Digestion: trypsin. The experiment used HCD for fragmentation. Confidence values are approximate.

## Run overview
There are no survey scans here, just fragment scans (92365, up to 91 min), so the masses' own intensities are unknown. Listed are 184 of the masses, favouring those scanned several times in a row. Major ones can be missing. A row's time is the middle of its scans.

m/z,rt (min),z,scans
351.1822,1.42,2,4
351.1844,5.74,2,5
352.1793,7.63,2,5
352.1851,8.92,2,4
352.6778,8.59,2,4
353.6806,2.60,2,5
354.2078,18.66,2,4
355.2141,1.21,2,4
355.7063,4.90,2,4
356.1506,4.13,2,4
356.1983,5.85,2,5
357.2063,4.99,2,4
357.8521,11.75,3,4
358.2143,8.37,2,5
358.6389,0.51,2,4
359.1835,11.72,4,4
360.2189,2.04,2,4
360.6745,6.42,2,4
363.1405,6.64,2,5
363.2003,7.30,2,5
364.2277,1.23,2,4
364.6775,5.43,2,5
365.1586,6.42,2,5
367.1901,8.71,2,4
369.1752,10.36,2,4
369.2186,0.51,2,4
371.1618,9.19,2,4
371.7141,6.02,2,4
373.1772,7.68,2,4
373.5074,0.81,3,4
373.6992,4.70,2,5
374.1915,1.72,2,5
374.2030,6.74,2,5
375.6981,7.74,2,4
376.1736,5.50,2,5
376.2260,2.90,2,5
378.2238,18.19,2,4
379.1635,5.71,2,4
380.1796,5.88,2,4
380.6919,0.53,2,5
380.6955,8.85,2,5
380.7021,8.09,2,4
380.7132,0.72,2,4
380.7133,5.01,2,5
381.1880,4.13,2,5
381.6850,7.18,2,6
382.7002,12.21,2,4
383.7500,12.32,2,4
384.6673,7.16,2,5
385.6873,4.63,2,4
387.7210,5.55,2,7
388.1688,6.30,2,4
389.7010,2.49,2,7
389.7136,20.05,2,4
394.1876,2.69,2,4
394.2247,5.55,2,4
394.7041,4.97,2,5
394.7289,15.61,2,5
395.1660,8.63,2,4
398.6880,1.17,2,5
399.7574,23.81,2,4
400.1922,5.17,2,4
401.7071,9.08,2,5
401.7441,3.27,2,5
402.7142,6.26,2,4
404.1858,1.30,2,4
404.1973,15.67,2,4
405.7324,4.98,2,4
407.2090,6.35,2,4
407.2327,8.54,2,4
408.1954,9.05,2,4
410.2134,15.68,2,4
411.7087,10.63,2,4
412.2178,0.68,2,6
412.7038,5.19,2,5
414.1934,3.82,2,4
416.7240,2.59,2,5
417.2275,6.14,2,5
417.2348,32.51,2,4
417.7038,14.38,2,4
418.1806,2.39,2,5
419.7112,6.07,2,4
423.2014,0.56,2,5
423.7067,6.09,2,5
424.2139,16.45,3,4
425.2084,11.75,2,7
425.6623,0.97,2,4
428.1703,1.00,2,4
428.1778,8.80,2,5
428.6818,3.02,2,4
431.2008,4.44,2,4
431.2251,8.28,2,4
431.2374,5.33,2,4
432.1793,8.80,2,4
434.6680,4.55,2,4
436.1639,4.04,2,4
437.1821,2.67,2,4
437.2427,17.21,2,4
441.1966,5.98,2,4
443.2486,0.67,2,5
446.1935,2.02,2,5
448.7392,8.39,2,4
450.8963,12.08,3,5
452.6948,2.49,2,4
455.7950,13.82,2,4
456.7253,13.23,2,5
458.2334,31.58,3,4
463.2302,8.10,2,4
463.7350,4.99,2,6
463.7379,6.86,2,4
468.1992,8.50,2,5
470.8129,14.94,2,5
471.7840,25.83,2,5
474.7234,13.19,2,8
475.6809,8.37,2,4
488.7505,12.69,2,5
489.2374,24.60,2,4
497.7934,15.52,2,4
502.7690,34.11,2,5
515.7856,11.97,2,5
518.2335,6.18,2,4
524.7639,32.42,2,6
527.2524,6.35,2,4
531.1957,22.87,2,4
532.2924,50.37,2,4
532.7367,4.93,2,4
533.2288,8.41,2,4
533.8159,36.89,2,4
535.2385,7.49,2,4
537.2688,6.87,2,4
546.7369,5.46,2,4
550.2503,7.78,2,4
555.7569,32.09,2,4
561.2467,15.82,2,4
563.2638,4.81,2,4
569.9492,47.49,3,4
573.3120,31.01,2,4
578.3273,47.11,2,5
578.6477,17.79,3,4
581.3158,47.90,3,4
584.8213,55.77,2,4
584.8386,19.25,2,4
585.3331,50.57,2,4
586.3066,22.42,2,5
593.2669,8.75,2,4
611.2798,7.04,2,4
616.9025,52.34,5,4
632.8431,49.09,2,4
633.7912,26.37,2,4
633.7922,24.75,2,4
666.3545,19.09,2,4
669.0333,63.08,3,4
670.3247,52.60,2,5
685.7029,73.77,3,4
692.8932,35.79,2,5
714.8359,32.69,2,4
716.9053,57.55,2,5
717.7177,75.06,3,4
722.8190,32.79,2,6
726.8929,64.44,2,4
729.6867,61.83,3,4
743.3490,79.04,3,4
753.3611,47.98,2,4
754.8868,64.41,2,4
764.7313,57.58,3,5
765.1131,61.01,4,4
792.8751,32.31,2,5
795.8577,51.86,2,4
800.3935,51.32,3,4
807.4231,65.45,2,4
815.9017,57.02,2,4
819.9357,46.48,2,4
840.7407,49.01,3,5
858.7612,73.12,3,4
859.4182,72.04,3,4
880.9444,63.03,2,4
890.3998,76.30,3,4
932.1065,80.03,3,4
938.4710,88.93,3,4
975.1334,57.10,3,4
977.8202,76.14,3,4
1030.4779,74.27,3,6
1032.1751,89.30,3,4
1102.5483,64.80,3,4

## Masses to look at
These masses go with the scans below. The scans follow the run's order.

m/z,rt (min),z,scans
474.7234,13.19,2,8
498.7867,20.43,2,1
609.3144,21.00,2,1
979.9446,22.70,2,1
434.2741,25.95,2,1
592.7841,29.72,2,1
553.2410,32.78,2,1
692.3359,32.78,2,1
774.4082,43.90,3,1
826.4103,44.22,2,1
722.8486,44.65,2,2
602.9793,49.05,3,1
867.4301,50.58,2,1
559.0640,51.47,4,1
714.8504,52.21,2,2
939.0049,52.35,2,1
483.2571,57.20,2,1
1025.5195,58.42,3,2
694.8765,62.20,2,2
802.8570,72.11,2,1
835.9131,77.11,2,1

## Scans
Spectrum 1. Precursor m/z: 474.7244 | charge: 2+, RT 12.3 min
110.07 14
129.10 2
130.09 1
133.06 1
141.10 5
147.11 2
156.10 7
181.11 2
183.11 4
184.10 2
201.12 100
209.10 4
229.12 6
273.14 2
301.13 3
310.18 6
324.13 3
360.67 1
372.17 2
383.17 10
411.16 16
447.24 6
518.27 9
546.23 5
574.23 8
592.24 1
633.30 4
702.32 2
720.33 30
Call: DISDAHYK - 0.99
Fragment assignments: 201.12 = a2; 720.33 = y6; 411.16 = internal SDAH; 110.07 = imm H; 518.27 = y4; 229.12 = b2; 310.18 = y2; 447.24 = y3; 209.10 = internal AH; 633.30 = y5; 301.13 = internal HY; 324.13 = internal DAH; 372.17 = internal AHY; 147.11 = y1; 702.32 = y6-H2O; 129.10 = y1-H2O; 181.11 = internal AH-CO; 273.14 = internal HY-CO; 360.67 = y6^2+; 130.09 = y1-NH3

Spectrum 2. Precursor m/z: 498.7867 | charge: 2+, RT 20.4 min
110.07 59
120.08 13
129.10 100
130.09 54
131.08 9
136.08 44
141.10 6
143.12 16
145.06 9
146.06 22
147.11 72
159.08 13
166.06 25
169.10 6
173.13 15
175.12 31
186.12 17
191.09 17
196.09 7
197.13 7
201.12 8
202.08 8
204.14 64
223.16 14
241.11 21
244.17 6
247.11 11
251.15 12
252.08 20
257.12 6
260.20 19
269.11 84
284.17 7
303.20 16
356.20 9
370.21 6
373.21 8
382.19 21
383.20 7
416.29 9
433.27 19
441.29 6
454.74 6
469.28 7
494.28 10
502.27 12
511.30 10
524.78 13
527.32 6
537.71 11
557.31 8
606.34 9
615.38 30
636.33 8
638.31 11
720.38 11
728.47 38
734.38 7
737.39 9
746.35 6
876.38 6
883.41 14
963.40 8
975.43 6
Call: MHIAQGVLK - 0.99
Fragment assignments: 129.10 = y1-H2O; 269.11 = b2; 147.11 = y1; 110.07 = imm H; 130.09 = y1-NH3; 728.47 = y7; 615.38 = y6; 382.19 = b3; 241.11 = a2; 433.27 = y8^2+; 260.20 = y2; 638.31 = b6; 737.39 = b7; 416.29 = y4; 356.20 = internal AQGV; 370.21 = internal IAQG; 257.12 = internal AQG; 527.32 = y5-NH3

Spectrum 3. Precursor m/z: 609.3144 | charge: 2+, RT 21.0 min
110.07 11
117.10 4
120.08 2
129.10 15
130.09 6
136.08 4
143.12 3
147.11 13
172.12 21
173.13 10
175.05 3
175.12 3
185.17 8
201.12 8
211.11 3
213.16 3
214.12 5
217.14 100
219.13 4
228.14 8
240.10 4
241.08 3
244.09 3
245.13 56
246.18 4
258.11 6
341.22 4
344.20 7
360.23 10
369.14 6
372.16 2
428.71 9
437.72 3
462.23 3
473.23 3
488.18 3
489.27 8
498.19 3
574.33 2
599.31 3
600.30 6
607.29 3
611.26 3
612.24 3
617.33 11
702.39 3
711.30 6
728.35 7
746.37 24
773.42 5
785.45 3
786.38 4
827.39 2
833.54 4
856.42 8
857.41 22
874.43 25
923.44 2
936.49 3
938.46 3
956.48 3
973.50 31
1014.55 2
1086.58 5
Call: MLVQEQENVK - 0.99
Fragment assignments: 217.14 = a2; 245.13 = b2; 973.50 = y8; 874.43 = y7; 746.37 = y6; 857.41 = y7-NH3; 129.10 = y1-H2O; 147.11 = y1; 617.33 = y5; 360.23 = y3; 428.71 = y7-H2O^2+; 489.27 = y4; 228.14 = internal VQ; 185.17 = internal LV-CO; 856.42 = y7-H2O; 344.20 = b3; 258.11 = internal QE; 130.09 = y1-NH3; 600.30 = y5-NH3; 1086.58 = y9; 214.12 = internal NV; 246.18 = y2; 341.22 = internal LVQ; 240.10 = internal QE-H2O; 599.31 = y5-H2O; 213.16 = internal LV; 244.09 = internal EN; 437.72 = y7^2+; 372.16 = internal QEN

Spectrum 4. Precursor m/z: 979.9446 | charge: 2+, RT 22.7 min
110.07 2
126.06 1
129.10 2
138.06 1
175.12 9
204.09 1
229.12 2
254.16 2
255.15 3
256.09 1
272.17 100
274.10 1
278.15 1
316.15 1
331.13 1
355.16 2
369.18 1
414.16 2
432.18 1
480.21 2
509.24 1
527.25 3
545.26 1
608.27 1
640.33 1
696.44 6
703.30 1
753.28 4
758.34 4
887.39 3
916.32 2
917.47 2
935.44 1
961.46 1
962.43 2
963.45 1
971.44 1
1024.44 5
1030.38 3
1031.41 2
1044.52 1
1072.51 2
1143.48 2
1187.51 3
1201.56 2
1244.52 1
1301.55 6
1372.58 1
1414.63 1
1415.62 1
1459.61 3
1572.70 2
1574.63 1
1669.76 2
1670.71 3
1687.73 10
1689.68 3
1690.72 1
Call: IDSAGTINYHEGNEADPR - 0.99
Fragment assignments: 272.17 = y2; 1687.73 = b16; 175.12 = y1; 1301.55 = y11; 1024.44 = y9; 758.34 = y7; 527.25 = b6-H2O; 887.39 = y8; 255.15 = y2-NH3; 1670.71 = b16-NH3; 1187.51 = y10; 229.12 = b2; 1201.56 = b11; 1072.51 = b10; 110.07 = imm H; 1572.70 = b15; 254.16 = y2-H2O; 1415.62 = y12 13C; 1414.63 = y12; 316.15 = b3; 971.44 = precursor-NH3^2+; 640.33 = b7-H2O; 274.10 = internal DSA; 545.26 = b6; 331.13 = internal DSAG; 256.09 = internal DSA-H2O; 935.44 = b9; 1044.52 = a10; 369.18 = b4-H2O

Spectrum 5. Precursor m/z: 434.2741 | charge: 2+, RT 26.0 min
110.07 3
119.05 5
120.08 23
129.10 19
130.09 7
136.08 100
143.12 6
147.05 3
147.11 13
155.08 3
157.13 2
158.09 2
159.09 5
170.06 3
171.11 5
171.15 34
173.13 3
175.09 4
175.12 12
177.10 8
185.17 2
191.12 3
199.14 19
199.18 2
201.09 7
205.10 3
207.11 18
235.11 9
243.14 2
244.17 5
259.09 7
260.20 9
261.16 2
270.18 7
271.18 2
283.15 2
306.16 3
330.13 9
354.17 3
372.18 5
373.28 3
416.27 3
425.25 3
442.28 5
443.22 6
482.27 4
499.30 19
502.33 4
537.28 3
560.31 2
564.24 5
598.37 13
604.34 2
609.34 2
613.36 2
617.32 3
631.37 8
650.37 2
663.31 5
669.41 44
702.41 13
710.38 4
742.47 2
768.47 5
Call: VVAVGPGLR - 0.99
Fragment assignments: 669.41 = y7; 171.15 = a2; 199.14 = b2; 499.30 = y5; 598.37 = y6; 175.12 = y1; 270.18 = b3; 768.47 = y8; 442.28 = y4; 482.27 = y5-NH3; 425.25 = y4-NH3; 158.09 = y1-NH3

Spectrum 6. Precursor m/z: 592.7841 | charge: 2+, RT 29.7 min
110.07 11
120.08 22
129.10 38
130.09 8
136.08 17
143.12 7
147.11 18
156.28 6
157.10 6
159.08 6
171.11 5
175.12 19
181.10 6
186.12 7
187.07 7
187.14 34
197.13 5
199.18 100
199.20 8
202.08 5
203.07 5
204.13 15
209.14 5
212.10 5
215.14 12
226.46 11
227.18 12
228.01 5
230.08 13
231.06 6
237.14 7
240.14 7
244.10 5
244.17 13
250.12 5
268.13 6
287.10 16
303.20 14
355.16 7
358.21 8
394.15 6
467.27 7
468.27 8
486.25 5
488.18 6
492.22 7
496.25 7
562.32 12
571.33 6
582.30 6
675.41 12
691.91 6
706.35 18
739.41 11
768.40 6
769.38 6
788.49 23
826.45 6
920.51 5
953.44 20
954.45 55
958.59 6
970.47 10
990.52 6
Call: DDQSPAPVMPK - 0.90
Fragment assignments: 129.10 = y1-H2O; 147.11 = y1; 244.17 = y2; 739.41 = y7; 130.09 = y1-NH3; 826.45 = y8; 231.06 = b2; 571.33 = y5; 203.07 = a2

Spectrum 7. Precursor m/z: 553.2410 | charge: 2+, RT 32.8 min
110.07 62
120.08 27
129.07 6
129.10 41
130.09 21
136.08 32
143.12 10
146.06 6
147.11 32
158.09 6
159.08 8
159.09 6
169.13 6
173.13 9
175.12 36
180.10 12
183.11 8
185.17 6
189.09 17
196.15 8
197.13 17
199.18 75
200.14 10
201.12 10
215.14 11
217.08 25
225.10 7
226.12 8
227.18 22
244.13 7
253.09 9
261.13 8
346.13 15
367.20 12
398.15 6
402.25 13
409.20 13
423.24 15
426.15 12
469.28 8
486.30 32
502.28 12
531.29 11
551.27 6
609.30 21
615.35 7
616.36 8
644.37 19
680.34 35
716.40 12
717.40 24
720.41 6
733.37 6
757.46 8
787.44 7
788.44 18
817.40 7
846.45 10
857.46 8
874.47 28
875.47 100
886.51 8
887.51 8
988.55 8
Call: [+42.0106]-MDHAADTFR - 0.99
Fragment assignments: 110.07 = imm H; 175.12 = y1; 680.34 = y6; 120.08 = imm F; 609.30 = y5; 423.24 = y3; 409.20 = y7^2+; 426.15 = b3; 817.40 = y7; 398.15 = a3; 158.09 = y1-NH3; 146.06 = a1

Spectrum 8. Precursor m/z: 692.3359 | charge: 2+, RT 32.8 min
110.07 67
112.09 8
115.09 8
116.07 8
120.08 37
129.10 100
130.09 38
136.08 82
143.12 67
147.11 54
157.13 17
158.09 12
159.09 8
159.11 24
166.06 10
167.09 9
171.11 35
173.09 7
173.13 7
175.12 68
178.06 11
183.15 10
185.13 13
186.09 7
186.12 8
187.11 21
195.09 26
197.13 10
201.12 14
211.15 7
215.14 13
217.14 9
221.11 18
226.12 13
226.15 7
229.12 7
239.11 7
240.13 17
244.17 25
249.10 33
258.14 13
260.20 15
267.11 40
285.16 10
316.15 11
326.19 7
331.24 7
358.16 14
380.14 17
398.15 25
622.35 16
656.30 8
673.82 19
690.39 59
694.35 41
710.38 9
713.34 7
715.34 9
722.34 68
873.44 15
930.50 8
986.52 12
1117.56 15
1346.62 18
Call: EHMIYTYDALK - 0.99
Fragment assignments: 129.10 = y1-H2O; 136.08 = imm Y; 110.07 = imm H; 147.11 = y1; 267.11 = b2; 130.09 = y1-NH3; 249.10 = b2-H2O; 398.15 = b3; 380.14 = b3-H2O; 873.44 = y7; 260.20 = y2; 1117.56 = y9; 986.52 = y8; 710.38 = y6; 331.24 = y3; 239.11 = a2

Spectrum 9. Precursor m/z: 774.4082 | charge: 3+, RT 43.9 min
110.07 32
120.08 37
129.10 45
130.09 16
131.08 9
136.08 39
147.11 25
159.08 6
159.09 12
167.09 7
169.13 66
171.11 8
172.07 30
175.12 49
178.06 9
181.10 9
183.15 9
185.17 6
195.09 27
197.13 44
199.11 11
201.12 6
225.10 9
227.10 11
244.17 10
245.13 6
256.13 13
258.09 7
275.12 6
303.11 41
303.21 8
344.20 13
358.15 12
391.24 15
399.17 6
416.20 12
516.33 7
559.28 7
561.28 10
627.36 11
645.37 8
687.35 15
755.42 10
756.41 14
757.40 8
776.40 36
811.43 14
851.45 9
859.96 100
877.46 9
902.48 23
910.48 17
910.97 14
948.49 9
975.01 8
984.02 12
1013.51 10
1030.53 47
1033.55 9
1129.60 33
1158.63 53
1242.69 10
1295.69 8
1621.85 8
Call: SAPVFTPPQTHPLASYPQNLR - 0.99
Fragment assignments: 859.96 = y15^2+; 1158.63 = y10; 175.12 = y1; 136.08 = imm Y; 120.08 = imm F; 110.07 = imm H; 910.48 = y16^2+; 811.43 = y14^2+; 344.20 = internal PVF; 256.13 = b3; 984.02 = y17^2+; 627.36 = y5; 561.28 = internal PPQTH; 851.45 = y15-NH3^2+; 131.08 = a2; 1033.55 = y18^2+; 948.49 = y8; 877.46 = y7; 757.40 = b15-H2O^2+; 975.01 = y17-H2O^2+; 1295.69 = y11; 1621.85 = y14; 159.08 = b2

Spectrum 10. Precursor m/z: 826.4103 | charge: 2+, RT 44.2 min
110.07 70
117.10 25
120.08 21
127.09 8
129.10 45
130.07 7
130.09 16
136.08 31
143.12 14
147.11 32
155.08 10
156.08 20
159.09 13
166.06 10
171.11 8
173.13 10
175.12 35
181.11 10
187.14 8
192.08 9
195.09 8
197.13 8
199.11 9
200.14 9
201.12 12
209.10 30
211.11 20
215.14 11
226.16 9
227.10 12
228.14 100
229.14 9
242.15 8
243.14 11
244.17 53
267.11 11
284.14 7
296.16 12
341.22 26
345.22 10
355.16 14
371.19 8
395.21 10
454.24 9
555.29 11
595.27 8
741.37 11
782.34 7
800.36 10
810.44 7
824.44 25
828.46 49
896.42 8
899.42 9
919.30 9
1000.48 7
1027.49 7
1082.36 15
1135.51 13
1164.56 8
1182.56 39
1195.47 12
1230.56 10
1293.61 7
Call: VQLEPEQSWTAVQH - 0.99
Fragment assignments: 228.14 = b2; 110.07 = imm H; 1182.56 = y10; 341.22 = b3; 211.11 = b2-NH3; 156.08 = y1; 355.16 = internal PEQ; 159.09 = imm W; 267.11 = y2-NH3; 555.29 = y5; 741.37 = y6; 200.14 = a2; 454.24 = y4; 1164.56 = y10-H2O; 371.19 = internal QLE; 1293.61 = y11-H2O; 284.14 = y2

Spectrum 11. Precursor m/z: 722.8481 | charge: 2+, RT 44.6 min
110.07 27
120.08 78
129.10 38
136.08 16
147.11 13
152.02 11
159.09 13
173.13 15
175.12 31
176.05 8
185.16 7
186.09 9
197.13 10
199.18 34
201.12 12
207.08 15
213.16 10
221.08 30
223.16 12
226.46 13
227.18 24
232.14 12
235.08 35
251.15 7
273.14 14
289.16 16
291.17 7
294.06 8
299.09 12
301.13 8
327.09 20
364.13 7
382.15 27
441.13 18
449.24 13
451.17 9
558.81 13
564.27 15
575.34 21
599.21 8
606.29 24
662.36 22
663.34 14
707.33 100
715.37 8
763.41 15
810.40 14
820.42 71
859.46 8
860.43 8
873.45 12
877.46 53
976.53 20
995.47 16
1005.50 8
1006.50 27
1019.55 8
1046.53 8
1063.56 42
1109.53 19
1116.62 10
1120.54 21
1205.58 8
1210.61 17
Call: M[+15.9949]SFSVNTSPFVGR - 0.99
Fragment assignments: 120.08 = imm F; 877.46 = y8; 1063.56 = y10; 235.08 = b2; 175.12 = y1; 382.15 = b3; 662.36 = y6; 575.34 = y5; 976.53 = y9; 207.08 = a2; 763.41 = y7; 232.14 = y2; 451.17 = b4-H2O; 860.43 = y8-NH3; 1046.53 = y10-NH3; 859.46 = y8-H2O; 364.13 = b3-H2O

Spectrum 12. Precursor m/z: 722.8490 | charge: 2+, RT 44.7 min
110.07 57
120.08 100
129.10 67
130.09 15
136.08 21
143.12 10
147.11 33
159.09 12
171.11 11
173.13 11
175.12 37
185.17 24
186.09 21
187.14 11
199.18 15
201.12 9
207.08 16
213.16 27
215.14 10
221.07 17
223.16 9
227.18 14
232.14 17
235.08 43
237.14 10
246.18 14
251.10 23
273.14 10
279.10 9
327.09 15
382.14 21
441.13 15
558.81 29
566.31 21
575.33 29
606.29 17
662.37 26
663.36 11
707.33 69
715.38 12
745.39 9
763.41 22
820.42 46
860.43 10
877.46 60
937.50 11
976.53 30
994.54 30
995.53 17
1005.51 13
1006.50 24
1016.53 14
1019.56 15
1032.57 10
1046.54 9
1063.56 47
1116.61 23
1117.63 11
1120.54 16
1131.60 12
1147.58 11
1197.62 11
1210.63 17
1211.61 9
Same precursor as scan 11 and at about the same time. Shared peaks include scan 11's y1, y2, y5, y6, y7, y8, y9 and y10.
Call: M[+15.9949]SFSVNTSPFVGR - 0.99
Fragment assignments: 120.08 = imm F; 877.46 = y8; 1063.56 = y10; 235.08 = b2; 175.12 = y1; 976.53 = y9; 575.33 = y5; 662.37 = y6; 763.41 = y7; 382.14 = b3; 1210.63 = y11; 232.14 = y2; 207.08 = a2; 860.43 = y8-NH3; 1046.54 = y10-NH3

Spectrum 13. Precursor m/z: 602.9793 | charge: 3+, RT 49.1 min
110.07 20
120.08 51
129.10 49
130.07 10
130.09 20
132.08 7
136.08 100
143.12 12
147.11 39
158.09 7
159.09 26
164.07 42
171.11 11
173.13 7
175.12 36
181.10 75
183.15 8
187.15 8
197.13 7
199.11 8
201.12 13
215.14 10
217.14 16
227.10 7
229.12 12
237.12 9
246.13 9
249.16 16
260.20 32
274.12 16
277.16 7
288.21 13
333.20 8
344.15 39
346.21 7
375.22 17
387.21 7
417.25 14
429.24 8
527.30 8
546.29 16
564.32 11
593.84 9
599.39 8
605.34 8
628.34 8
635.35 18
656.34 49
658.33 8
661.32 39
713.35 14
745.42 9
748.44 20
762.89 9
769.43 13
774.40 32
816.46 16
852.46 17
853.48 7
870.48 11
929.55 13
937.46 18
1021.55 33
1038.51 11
Call: ARGELEITYLDEELR - 0.99
Fragment assignments: 136.08 = imm Y; 656.34 = b6; 661.32 = y5; 175.12 = y1; 774.40 = y6; 937.46 = y7; 852.46 = b8-H2O; 546.29 = y4; 417.25 = y3; 769.43 = b7; 288.21 = y2; 1038.51 = y8; 870.48 = b8; 527.30 = b5; 628.34 = a6; 158.09 = y1-NH3

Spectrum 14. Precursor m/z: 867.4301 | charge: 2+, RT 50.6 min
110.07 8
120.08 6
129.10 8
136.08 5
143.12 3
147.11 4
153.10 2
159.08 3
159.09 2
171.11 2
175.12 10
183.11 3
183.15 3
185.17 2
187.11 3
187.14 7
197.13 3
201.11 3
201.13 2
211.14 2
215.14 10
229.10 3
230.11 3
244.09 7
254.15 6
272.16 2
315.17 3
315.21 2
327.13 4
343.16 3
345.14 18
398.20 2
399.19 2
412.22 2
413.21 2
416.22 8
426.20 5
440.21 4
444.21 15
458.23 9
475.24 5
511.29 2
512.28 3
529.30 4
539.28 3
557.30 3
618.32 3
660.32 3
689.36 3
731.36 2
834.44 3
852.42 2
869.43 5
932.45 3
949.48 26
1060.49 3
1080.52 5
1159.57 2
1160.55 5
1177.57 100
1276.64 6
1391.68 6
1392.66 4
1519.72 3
Call: ITGADVPMP[+15.9949]YAANLER - 0.90; or ITGADVPM[+15.9949]PYAANLER - 0.05
Fragment assignments under the best match: 1177.57 = y10; 949.48 = y8; 345.14 = internal TGAD; 175.12 = y1; 215.14 = b2; 458.23 = b5; 244.09 = internal GAD; 187.14 = a2; 254.15 = b3-H2O; 1276.64 = y11; 1391.68 = y12; 136.08 = imm Y; 1160.55 = y10-NH3; 1080.52 = y9; 475.24 = y8^2+; 529.30 = a6; 440.21 = b5-H2O; 1519.72 = y14; 230.11 = internal TGA; 557.30 = b6; 159.08 = internal TG; 539.28 = b6-H2O; 932.45 = y8-NH3; 197.13 = b2-H2O; 272.16 = b3; 1159.57 = y10-H2O

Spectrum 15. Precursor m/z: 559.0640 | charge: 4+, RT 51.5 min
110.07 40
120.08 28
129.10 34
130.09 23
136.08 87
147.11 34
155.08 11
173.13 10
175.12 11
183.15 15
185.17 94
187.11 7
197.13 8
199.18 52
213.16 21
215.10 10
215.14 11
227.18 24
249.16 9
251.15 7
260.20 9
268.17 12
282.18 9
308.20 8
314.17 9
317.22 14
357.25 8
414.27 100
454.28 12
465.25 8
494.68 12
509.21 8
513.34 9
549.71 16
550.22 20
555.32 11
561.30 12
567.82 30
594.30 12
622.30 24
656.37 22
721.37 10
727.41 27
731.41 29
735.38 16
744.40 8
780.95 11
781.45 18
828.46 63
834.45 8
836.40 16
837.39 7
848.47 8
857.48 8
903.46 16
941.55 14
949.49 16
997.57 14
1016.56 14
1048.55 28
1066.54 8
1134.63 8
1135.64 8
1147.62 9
Call: ILENAGHLPLAYITATTHGLK - 0.99
Fragment assignments: 136.08 = imm Y; 828.46 = y8; 199.18 = a2; 110.07 = imm H; 147.11 = y1; 129.10 = y1-H2O; 727.41 = y7; 227.18 = b2; 130.09 = y1-NH3; 656.37 = y6; 735.38 = b7; 317.22 = y3; 941.55 = y9; 454.28 = y4; 555.32 = y5; 260.20 = y2; 282.18 = internal PLA; 848.47 = b8
Likely co-fragmented peptide: IVDVLHEQNIVPGIK, 3+, precursor 558.66. Ions: 213.16 = b2; 414.27 = y4; 513.34 = y5; 997.57 = y9; 1048.55 = b9; 1134.63 = y10

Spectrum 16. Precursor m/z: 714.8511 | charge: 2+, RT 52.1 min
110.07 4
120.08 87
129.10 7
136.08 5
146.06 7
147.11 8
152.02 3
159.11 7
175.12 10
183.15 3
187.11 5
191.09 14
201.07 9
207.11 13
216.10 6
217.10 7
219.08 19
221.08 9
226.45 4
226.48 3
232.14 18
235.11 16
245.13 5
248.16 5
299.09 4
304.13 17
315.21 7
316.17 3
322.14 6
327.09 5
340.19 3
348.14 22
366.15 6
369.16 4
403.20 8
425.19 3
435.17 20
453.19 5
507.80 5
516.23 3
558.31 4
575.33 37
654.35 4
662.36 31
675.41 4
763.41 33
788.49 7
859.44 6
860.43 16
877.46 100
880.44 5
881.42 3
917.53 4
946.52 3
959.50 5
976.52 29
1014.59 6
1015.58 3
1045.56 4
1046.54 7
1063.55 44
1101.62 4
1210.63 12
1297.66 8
Relative to scan 11, the neutral mass is about 15.99 Da lighter. Recurring here: scan 11's y1, y2, y5, y6, y7, y8, y9 and y10. Moved by the same mass: that scan's b2 to 219.08, b3 to 366.15.
Call: MSFSVNTSPFVGR - 0.99
Fragment assignments: 877.46 = y8; 120.08 = imm F; 1063.55 = y10; 575.33 = y5; 763.41 = y7; 662.36 = y6; 976.52 = y9; 348.14 = b3-H2O; 435.17 = b4-H2O; 219.08 = b2; 232.14 = y2; 304.13 = internal SFS-H2O; 235.11 = internal SF; 860.43 = y8-NH3; 191.09 = a2; 207.11 = internal SF-CO; 1210.63 = y11; 175.12 = y1; 201.07 = b2-H2O; 1297.66 = y12; 159.11 = internal SV-CO; 217.10 = internal SF-H2O; 1046.54 = y10-NH3; 366.15 = b3; 216.10 = internal NT; 322.14 = internal SFS; 859.44 = y8-H2O; 453.19 = b4; 959.50 = y9-NH3; 187.11 = internal SV; 245.13 = internal PF; 558.31 = y5-NH3; 425.19 = a4

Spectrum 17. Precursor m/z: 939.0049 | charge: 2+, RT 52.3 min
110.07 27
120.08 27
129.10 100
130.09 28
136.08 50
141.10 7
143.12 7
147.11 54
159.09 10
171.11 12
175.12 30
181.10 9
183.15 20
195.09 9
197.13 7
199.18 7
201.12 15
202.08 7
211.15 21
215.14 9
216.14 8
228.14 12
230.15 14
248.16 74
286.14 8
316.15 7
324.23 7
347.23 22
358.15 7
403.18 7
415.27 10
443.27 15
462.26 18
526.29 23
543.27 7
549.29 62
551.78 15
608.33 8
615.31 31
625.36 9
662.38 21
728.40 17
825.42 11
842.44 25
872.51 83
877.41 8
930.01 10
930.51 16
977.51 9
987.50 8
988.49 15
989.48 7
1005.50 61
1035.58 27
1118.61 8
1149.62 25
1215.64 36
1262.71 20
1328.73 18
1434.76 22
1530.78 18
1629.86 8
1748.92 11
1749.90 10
Call: KSGGLGDLNYPLISDVTK - 0.99
Fragment assignments: 129.10 = y1-H2O; 872.51 = y8; 248.16 = y2; 549.29 = y5; 1005.50 = b10; 147.11 = y1; 136.08 = imm Y; 1215.64 = b12; 615.31 = b7; 130.09 = y1-NH3; 1035.58 = y9; 1149.62 = y10; 842.44 = b9; 526.29 = internal PLISD; 347.23 = y3; 1434.76 = y13; 662.38 = y6; 211.15 = internal PL; 1262.71 = y11; 183.15 = internal PL-CO; 462.26 = y4; 1530.78 = b15; 1328.73 = b13; 728.40 = b8; 930.51 = precursor-H2O^2+ 13C; 551.78 = b11^2+; 443.27 = b5; 988.49 = b10-NH3; 201.12 = internal IS; 230.15 = y2-H2O; 171.11 = internal GL; 228.14 = internal LN; 825.42 = b9-NH3; 1748.92 = y17; 930.01 = precursor-H2O^2+; 977.51 = a10; 625.36 = internal PLISDV; 987.50 = b10-H2O; 1629.86 = b16; 216.14 = b2; 286.14 = internal LGD; 608.33 = b12^2+; 143.12 = internal GL-CO; 543.27 = b11-NH3^2+; 202.08 = internal SGG; 324.23 = internal PLI; 403.18 = internal SDVT; 316.15 = internal ISD

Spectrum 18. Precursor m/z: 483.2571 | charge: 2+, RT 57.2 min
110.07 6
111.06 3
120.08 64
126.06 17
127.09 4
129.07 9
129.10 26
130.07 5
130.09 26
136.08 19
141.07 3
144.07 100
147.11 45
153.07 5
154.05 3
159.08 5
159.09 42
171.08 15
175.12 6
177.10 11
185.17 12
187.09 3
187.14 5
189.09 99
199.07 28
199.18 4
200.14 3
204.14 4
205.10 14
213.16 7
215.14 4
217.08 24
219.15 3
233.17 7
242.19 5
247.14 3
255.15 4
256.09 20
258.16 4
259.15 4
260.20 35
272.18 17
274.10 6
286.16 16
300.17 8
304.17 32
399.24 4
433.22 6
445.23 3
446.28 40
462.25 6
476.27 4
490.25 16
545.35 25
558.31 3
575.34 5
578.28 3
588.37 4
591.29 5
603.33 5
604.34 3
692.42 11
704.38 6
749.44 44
Call: DTGFVWLK - 0.99
Fragment assignments: 189.09 = a2; 120.08 = imm F; 147.11 = y1; 749.44 = y6; 159.09 = imm W; 446.28 = y3; 260.20 = y2; 304.17 = internal GFV; 199.07 = b2-H2O; 129.10 = y1-H2O; 130.09 = y1-NH3; 545.35 = y4; 217.08 = b2; 256.09 = b3-H2O; 272.18 = internal WL-CO; 286.16 = internal VW; 490.25 = internal GFVW; 205.10 = internal GF; 177.10 = internal GF-CO; 692.42 = y5; 300.17 = internal WL; 274.10 = b3; 433.22 = internal FVW; 159.08 = internal TG; 242.19 = y2-H2O; 258.16 = internal VW-CO; 399.24 = internal VWL; 247.14 = internal FV; 141.07 = internal TG-H2O; 219.15 = internal FV-CO

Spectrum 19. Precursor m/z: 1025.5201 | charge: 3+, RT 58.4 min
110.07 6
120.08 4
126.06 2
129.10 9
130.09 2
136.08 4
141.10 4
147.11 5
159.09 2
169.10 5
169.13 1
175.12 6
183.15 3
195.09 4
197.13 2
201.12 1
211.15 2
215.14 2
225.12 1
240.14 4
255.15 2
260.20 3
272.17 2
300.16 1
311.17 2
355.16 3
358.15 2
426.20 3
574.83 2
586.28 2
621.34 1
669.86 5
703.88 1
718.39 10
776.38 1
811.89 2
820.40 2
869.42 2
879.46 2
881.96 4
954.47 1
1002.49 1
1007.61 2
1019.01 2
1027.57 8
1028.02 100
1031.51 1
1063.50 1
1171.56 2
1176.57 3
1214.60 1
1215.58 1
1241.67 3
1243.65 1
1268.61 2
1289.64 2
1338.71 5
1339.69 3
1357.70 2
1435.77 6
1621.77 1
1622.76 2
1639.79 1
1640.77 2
Call: APAADIEDEIKDEKNPPPLDEDDIALLK - 0.90
Fragment assignments: 718.39 = y13^2+; 129.10 = y1-H2O; 1435.77 = y13; 1338.71 = y12; 147.11 = y1; 169.10 = b2; 669.86 = y12^2+; 240.14 = b3; 141.10 = a2; 1241.67 = y11; 260.20 = y2; 355.16 = internal PAAD; 426.20 = b5; 130.09 = y1-NH3; 820.40 = b15^2+; 1622.76 = b15-NH3; 311.17 = b4; 811.89 = b15-NH3^2+; 1268.61 = b12; 300.16 = internal ADI; 1621.77 = b15-H2O; 621.34 = y11^2+; 1639.79 = b15

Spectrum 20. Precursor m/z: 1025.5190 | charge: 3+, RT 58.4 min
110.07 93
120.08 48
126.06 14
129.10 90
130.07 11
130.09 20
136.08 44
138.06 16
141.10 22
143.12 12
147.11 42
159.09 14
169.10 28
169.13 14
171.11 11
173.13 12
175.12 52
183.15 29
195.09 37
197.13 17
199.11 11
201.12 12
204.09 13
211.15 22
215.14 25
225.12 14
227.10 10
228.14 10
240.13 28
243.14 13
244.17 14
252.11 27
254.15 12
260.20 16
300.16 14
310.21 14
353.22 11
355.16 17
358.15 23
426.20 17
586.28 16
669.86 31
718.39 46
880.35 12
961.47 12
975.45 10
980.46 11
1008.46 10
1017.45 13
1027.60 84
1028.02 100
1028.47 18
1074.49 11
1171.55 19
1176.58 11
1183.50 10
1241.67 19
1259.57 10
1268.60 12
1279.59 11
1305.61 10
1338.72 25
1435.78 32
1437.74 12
Same precursor as scan 19 and at about the same time. The peaks in common include that scan's b12, y1, y2, y11, y12, y12^2+, y13 and y13^2+.
Call: APAADIEDEIKDEKNPPPLDEDDIALLK - 0.90
Fragment assignments: 129.10 = y1-H2O; 718.39 = y13^2+; 147.11 = y1; 1435.78 = y13; 669.86 = y12^2+; 169.10 = b2; 240.13 = b3; 1338.72 = y12; 141.10 = a2; 130.09 = y1-NH3; 1241.67 = y11; 426.20 = b5; 355.16 = internal PAAD; 260.20 = y2; 300.16 = internal ADI; 1268.60 = b12; 1259.57 = b23^2+

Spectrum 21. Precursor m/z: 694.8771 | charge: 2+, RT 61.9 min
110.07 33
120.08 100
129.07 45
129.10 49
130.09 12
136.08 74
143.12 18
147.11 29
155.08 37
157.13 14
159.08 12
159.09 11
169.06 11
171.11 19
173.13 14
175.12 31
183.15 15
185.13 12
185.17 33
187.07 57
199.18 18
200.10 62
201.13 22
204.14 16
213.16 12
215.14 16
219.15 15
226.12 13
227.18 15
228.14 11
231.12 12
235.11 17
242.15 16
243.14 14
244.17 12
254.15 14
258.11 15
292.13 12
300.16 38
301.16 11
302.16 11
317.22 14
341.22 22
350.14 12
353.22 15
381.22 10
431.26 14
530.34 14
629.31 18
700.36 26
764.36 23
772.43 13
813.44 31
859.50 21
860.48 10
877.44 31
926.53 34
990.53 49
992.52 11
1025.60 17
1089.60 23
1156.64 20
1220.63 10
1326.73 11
Call: EGLVMSLEVNIGK - 0.50; or EGLVMSLEVNLGK - 0.50
Fragment assignments under the best match: 187.07 = b2; 990.53 = y9; 129.10 = y1-H2O; 300.16 = b3; 147.11 = y1; 1089.60 = y10; 859.50 = y8; 204.14 = y2; 431.26 = y4; 317.22 = y3; 159.08 = a2; 130.09 = y1-NH3; 169.06 = b2-H2O; 381.22 = b4-H2O

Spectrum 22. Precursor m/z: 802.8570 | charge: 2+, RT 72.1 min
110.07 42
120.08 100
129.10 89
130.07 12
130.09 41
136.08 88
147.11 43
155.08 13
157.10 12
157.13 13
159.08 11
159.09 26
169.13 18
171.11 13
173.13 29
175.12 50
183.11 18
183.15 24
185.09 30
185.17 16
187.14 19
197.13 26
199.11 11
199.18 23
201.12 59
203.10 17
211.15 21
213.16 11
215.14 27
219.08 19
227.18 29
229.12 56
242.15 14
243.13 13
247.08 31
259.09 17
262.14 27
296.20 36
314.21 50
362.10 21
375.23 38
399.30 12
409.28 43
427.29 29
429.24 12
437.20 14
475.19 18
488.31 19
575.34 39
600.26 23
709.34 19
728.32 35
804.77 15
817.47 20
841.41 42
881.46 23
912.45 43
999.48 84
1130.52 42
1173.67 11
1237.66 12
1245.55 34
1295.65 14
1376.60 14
Call: LDMDMSALQYMMR - 0.90
Fragment assignments: 136.08 = imm Y; 999.48 = y8; 201.12 = a2; 229.12 = b2; 175.12 = y1; 912.45 = y7; 841.41 = y6; 1130.52 = y9; 728.32 = y5; 1245.55 = y10; 600.26 = y4; 362.10 = internal DMD; 475.19 = b4; 1376.60 = y11; 437.20 = y3

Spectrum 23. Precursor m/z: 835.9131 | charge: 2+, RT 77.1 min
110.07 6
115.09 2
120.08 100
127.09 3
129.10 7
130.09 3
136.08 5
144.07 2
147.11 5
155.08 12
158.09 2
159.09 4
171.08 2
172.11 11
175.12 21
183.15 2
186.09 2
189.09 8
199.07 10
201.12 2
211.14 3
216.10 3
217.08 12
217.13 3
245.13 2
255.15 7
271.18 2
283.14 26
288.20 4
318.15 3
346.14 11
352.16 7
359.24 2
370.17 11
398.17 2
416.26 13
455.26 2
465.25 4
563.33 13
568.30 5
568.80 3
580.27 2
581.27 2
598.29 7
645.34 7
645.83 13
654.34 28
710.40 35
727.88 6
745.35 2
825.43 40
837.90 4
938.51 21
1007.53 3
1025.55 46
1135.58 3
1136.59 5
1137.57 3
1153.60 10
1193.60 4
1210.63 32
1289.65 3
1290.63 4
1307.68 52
Call: DTFPGQSIDFFGALR - 0.99
Fragment assignments: 120.08 = imm F; 1307.68 = y12; 1025.55 = y9; 825.43 = y7; 710.40 = y6; 1210.63 = y11; 654.34 = y12^2+; 283.14 = internal PGQ; 175.12 = y1; 938.51 = y8; 563.33 = y5; 416.26 = y4; 645.83 = y12-NH3^2+; 217.08 = b2; 155.08 = internal PG; 346.14 = b3-H2O; 370.17 = internal PGQS; 199.07 = b2-H2O; 1153.60 = y10; 189.09 = a2; 598.29 = internal PGQSID; 645.34 = y12-H2O^2+; 727.88 = y13^2+; 1136.59 = y10-NH3; 568.30 = y10-H2O^2+; 1193.60 = y11-NH3; 288.20 = y2; 217.13 = internal FP-CO; 127.09 = internal PG-CO; 1007.53 = y9-H2O; 216.10 = internal QS; 568.80 = y10-NH3^2+; 271.18 = y2-NH3; 359.24 = y3; 245.13 = internal FP; 201.12 = internal SI; 186.09 = internal GQ; 158.09 = y1-NH3

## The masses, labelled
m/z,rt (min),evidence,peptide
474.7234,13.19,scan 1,DISDAHYK
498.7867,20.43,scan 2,MHIAQGVLK
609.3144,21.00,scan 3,MLVQEQENVK
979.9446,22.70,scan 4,IDSAGTINYHEGNEADPR
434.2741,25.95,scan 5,VVAVGPGLR
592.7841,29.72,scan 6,DDQSPAPVMPK
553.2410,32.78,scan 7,[+42.0106]-MDHAADTFR
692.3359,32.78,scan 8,EHMIYTYDALK
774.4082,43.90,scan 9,SAPVFTPPQTHPLASYPQNLR
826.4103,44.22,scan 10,VQLEPEQSWTAVQH
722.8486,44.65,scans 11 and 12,M[+15.9949]SFSVNTSPFVGR
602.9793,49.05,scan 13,ARGELEITYLDEELR
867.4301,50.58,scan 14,ITGADVPMP[+15.9949]YAANLER (site uncertain)
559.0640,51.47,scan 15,ILENAGHLPLAYITATTHGLK
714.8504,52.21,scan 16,MSFSVNTSPFVGR
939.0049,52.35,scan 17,KSGGLGDLNYPLISDVTK
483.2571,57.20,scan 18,DTGFVWLK
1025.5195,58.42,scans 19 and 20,APAADIEDEIKDEKNPPPLDEDDIALLK
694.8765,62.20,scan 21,EGLVMSLEVNIGK (I or L uncertain)
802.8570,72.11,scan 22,LDMDMSALQYMMR
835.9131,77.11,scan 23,DTFPGQSIDFFGALR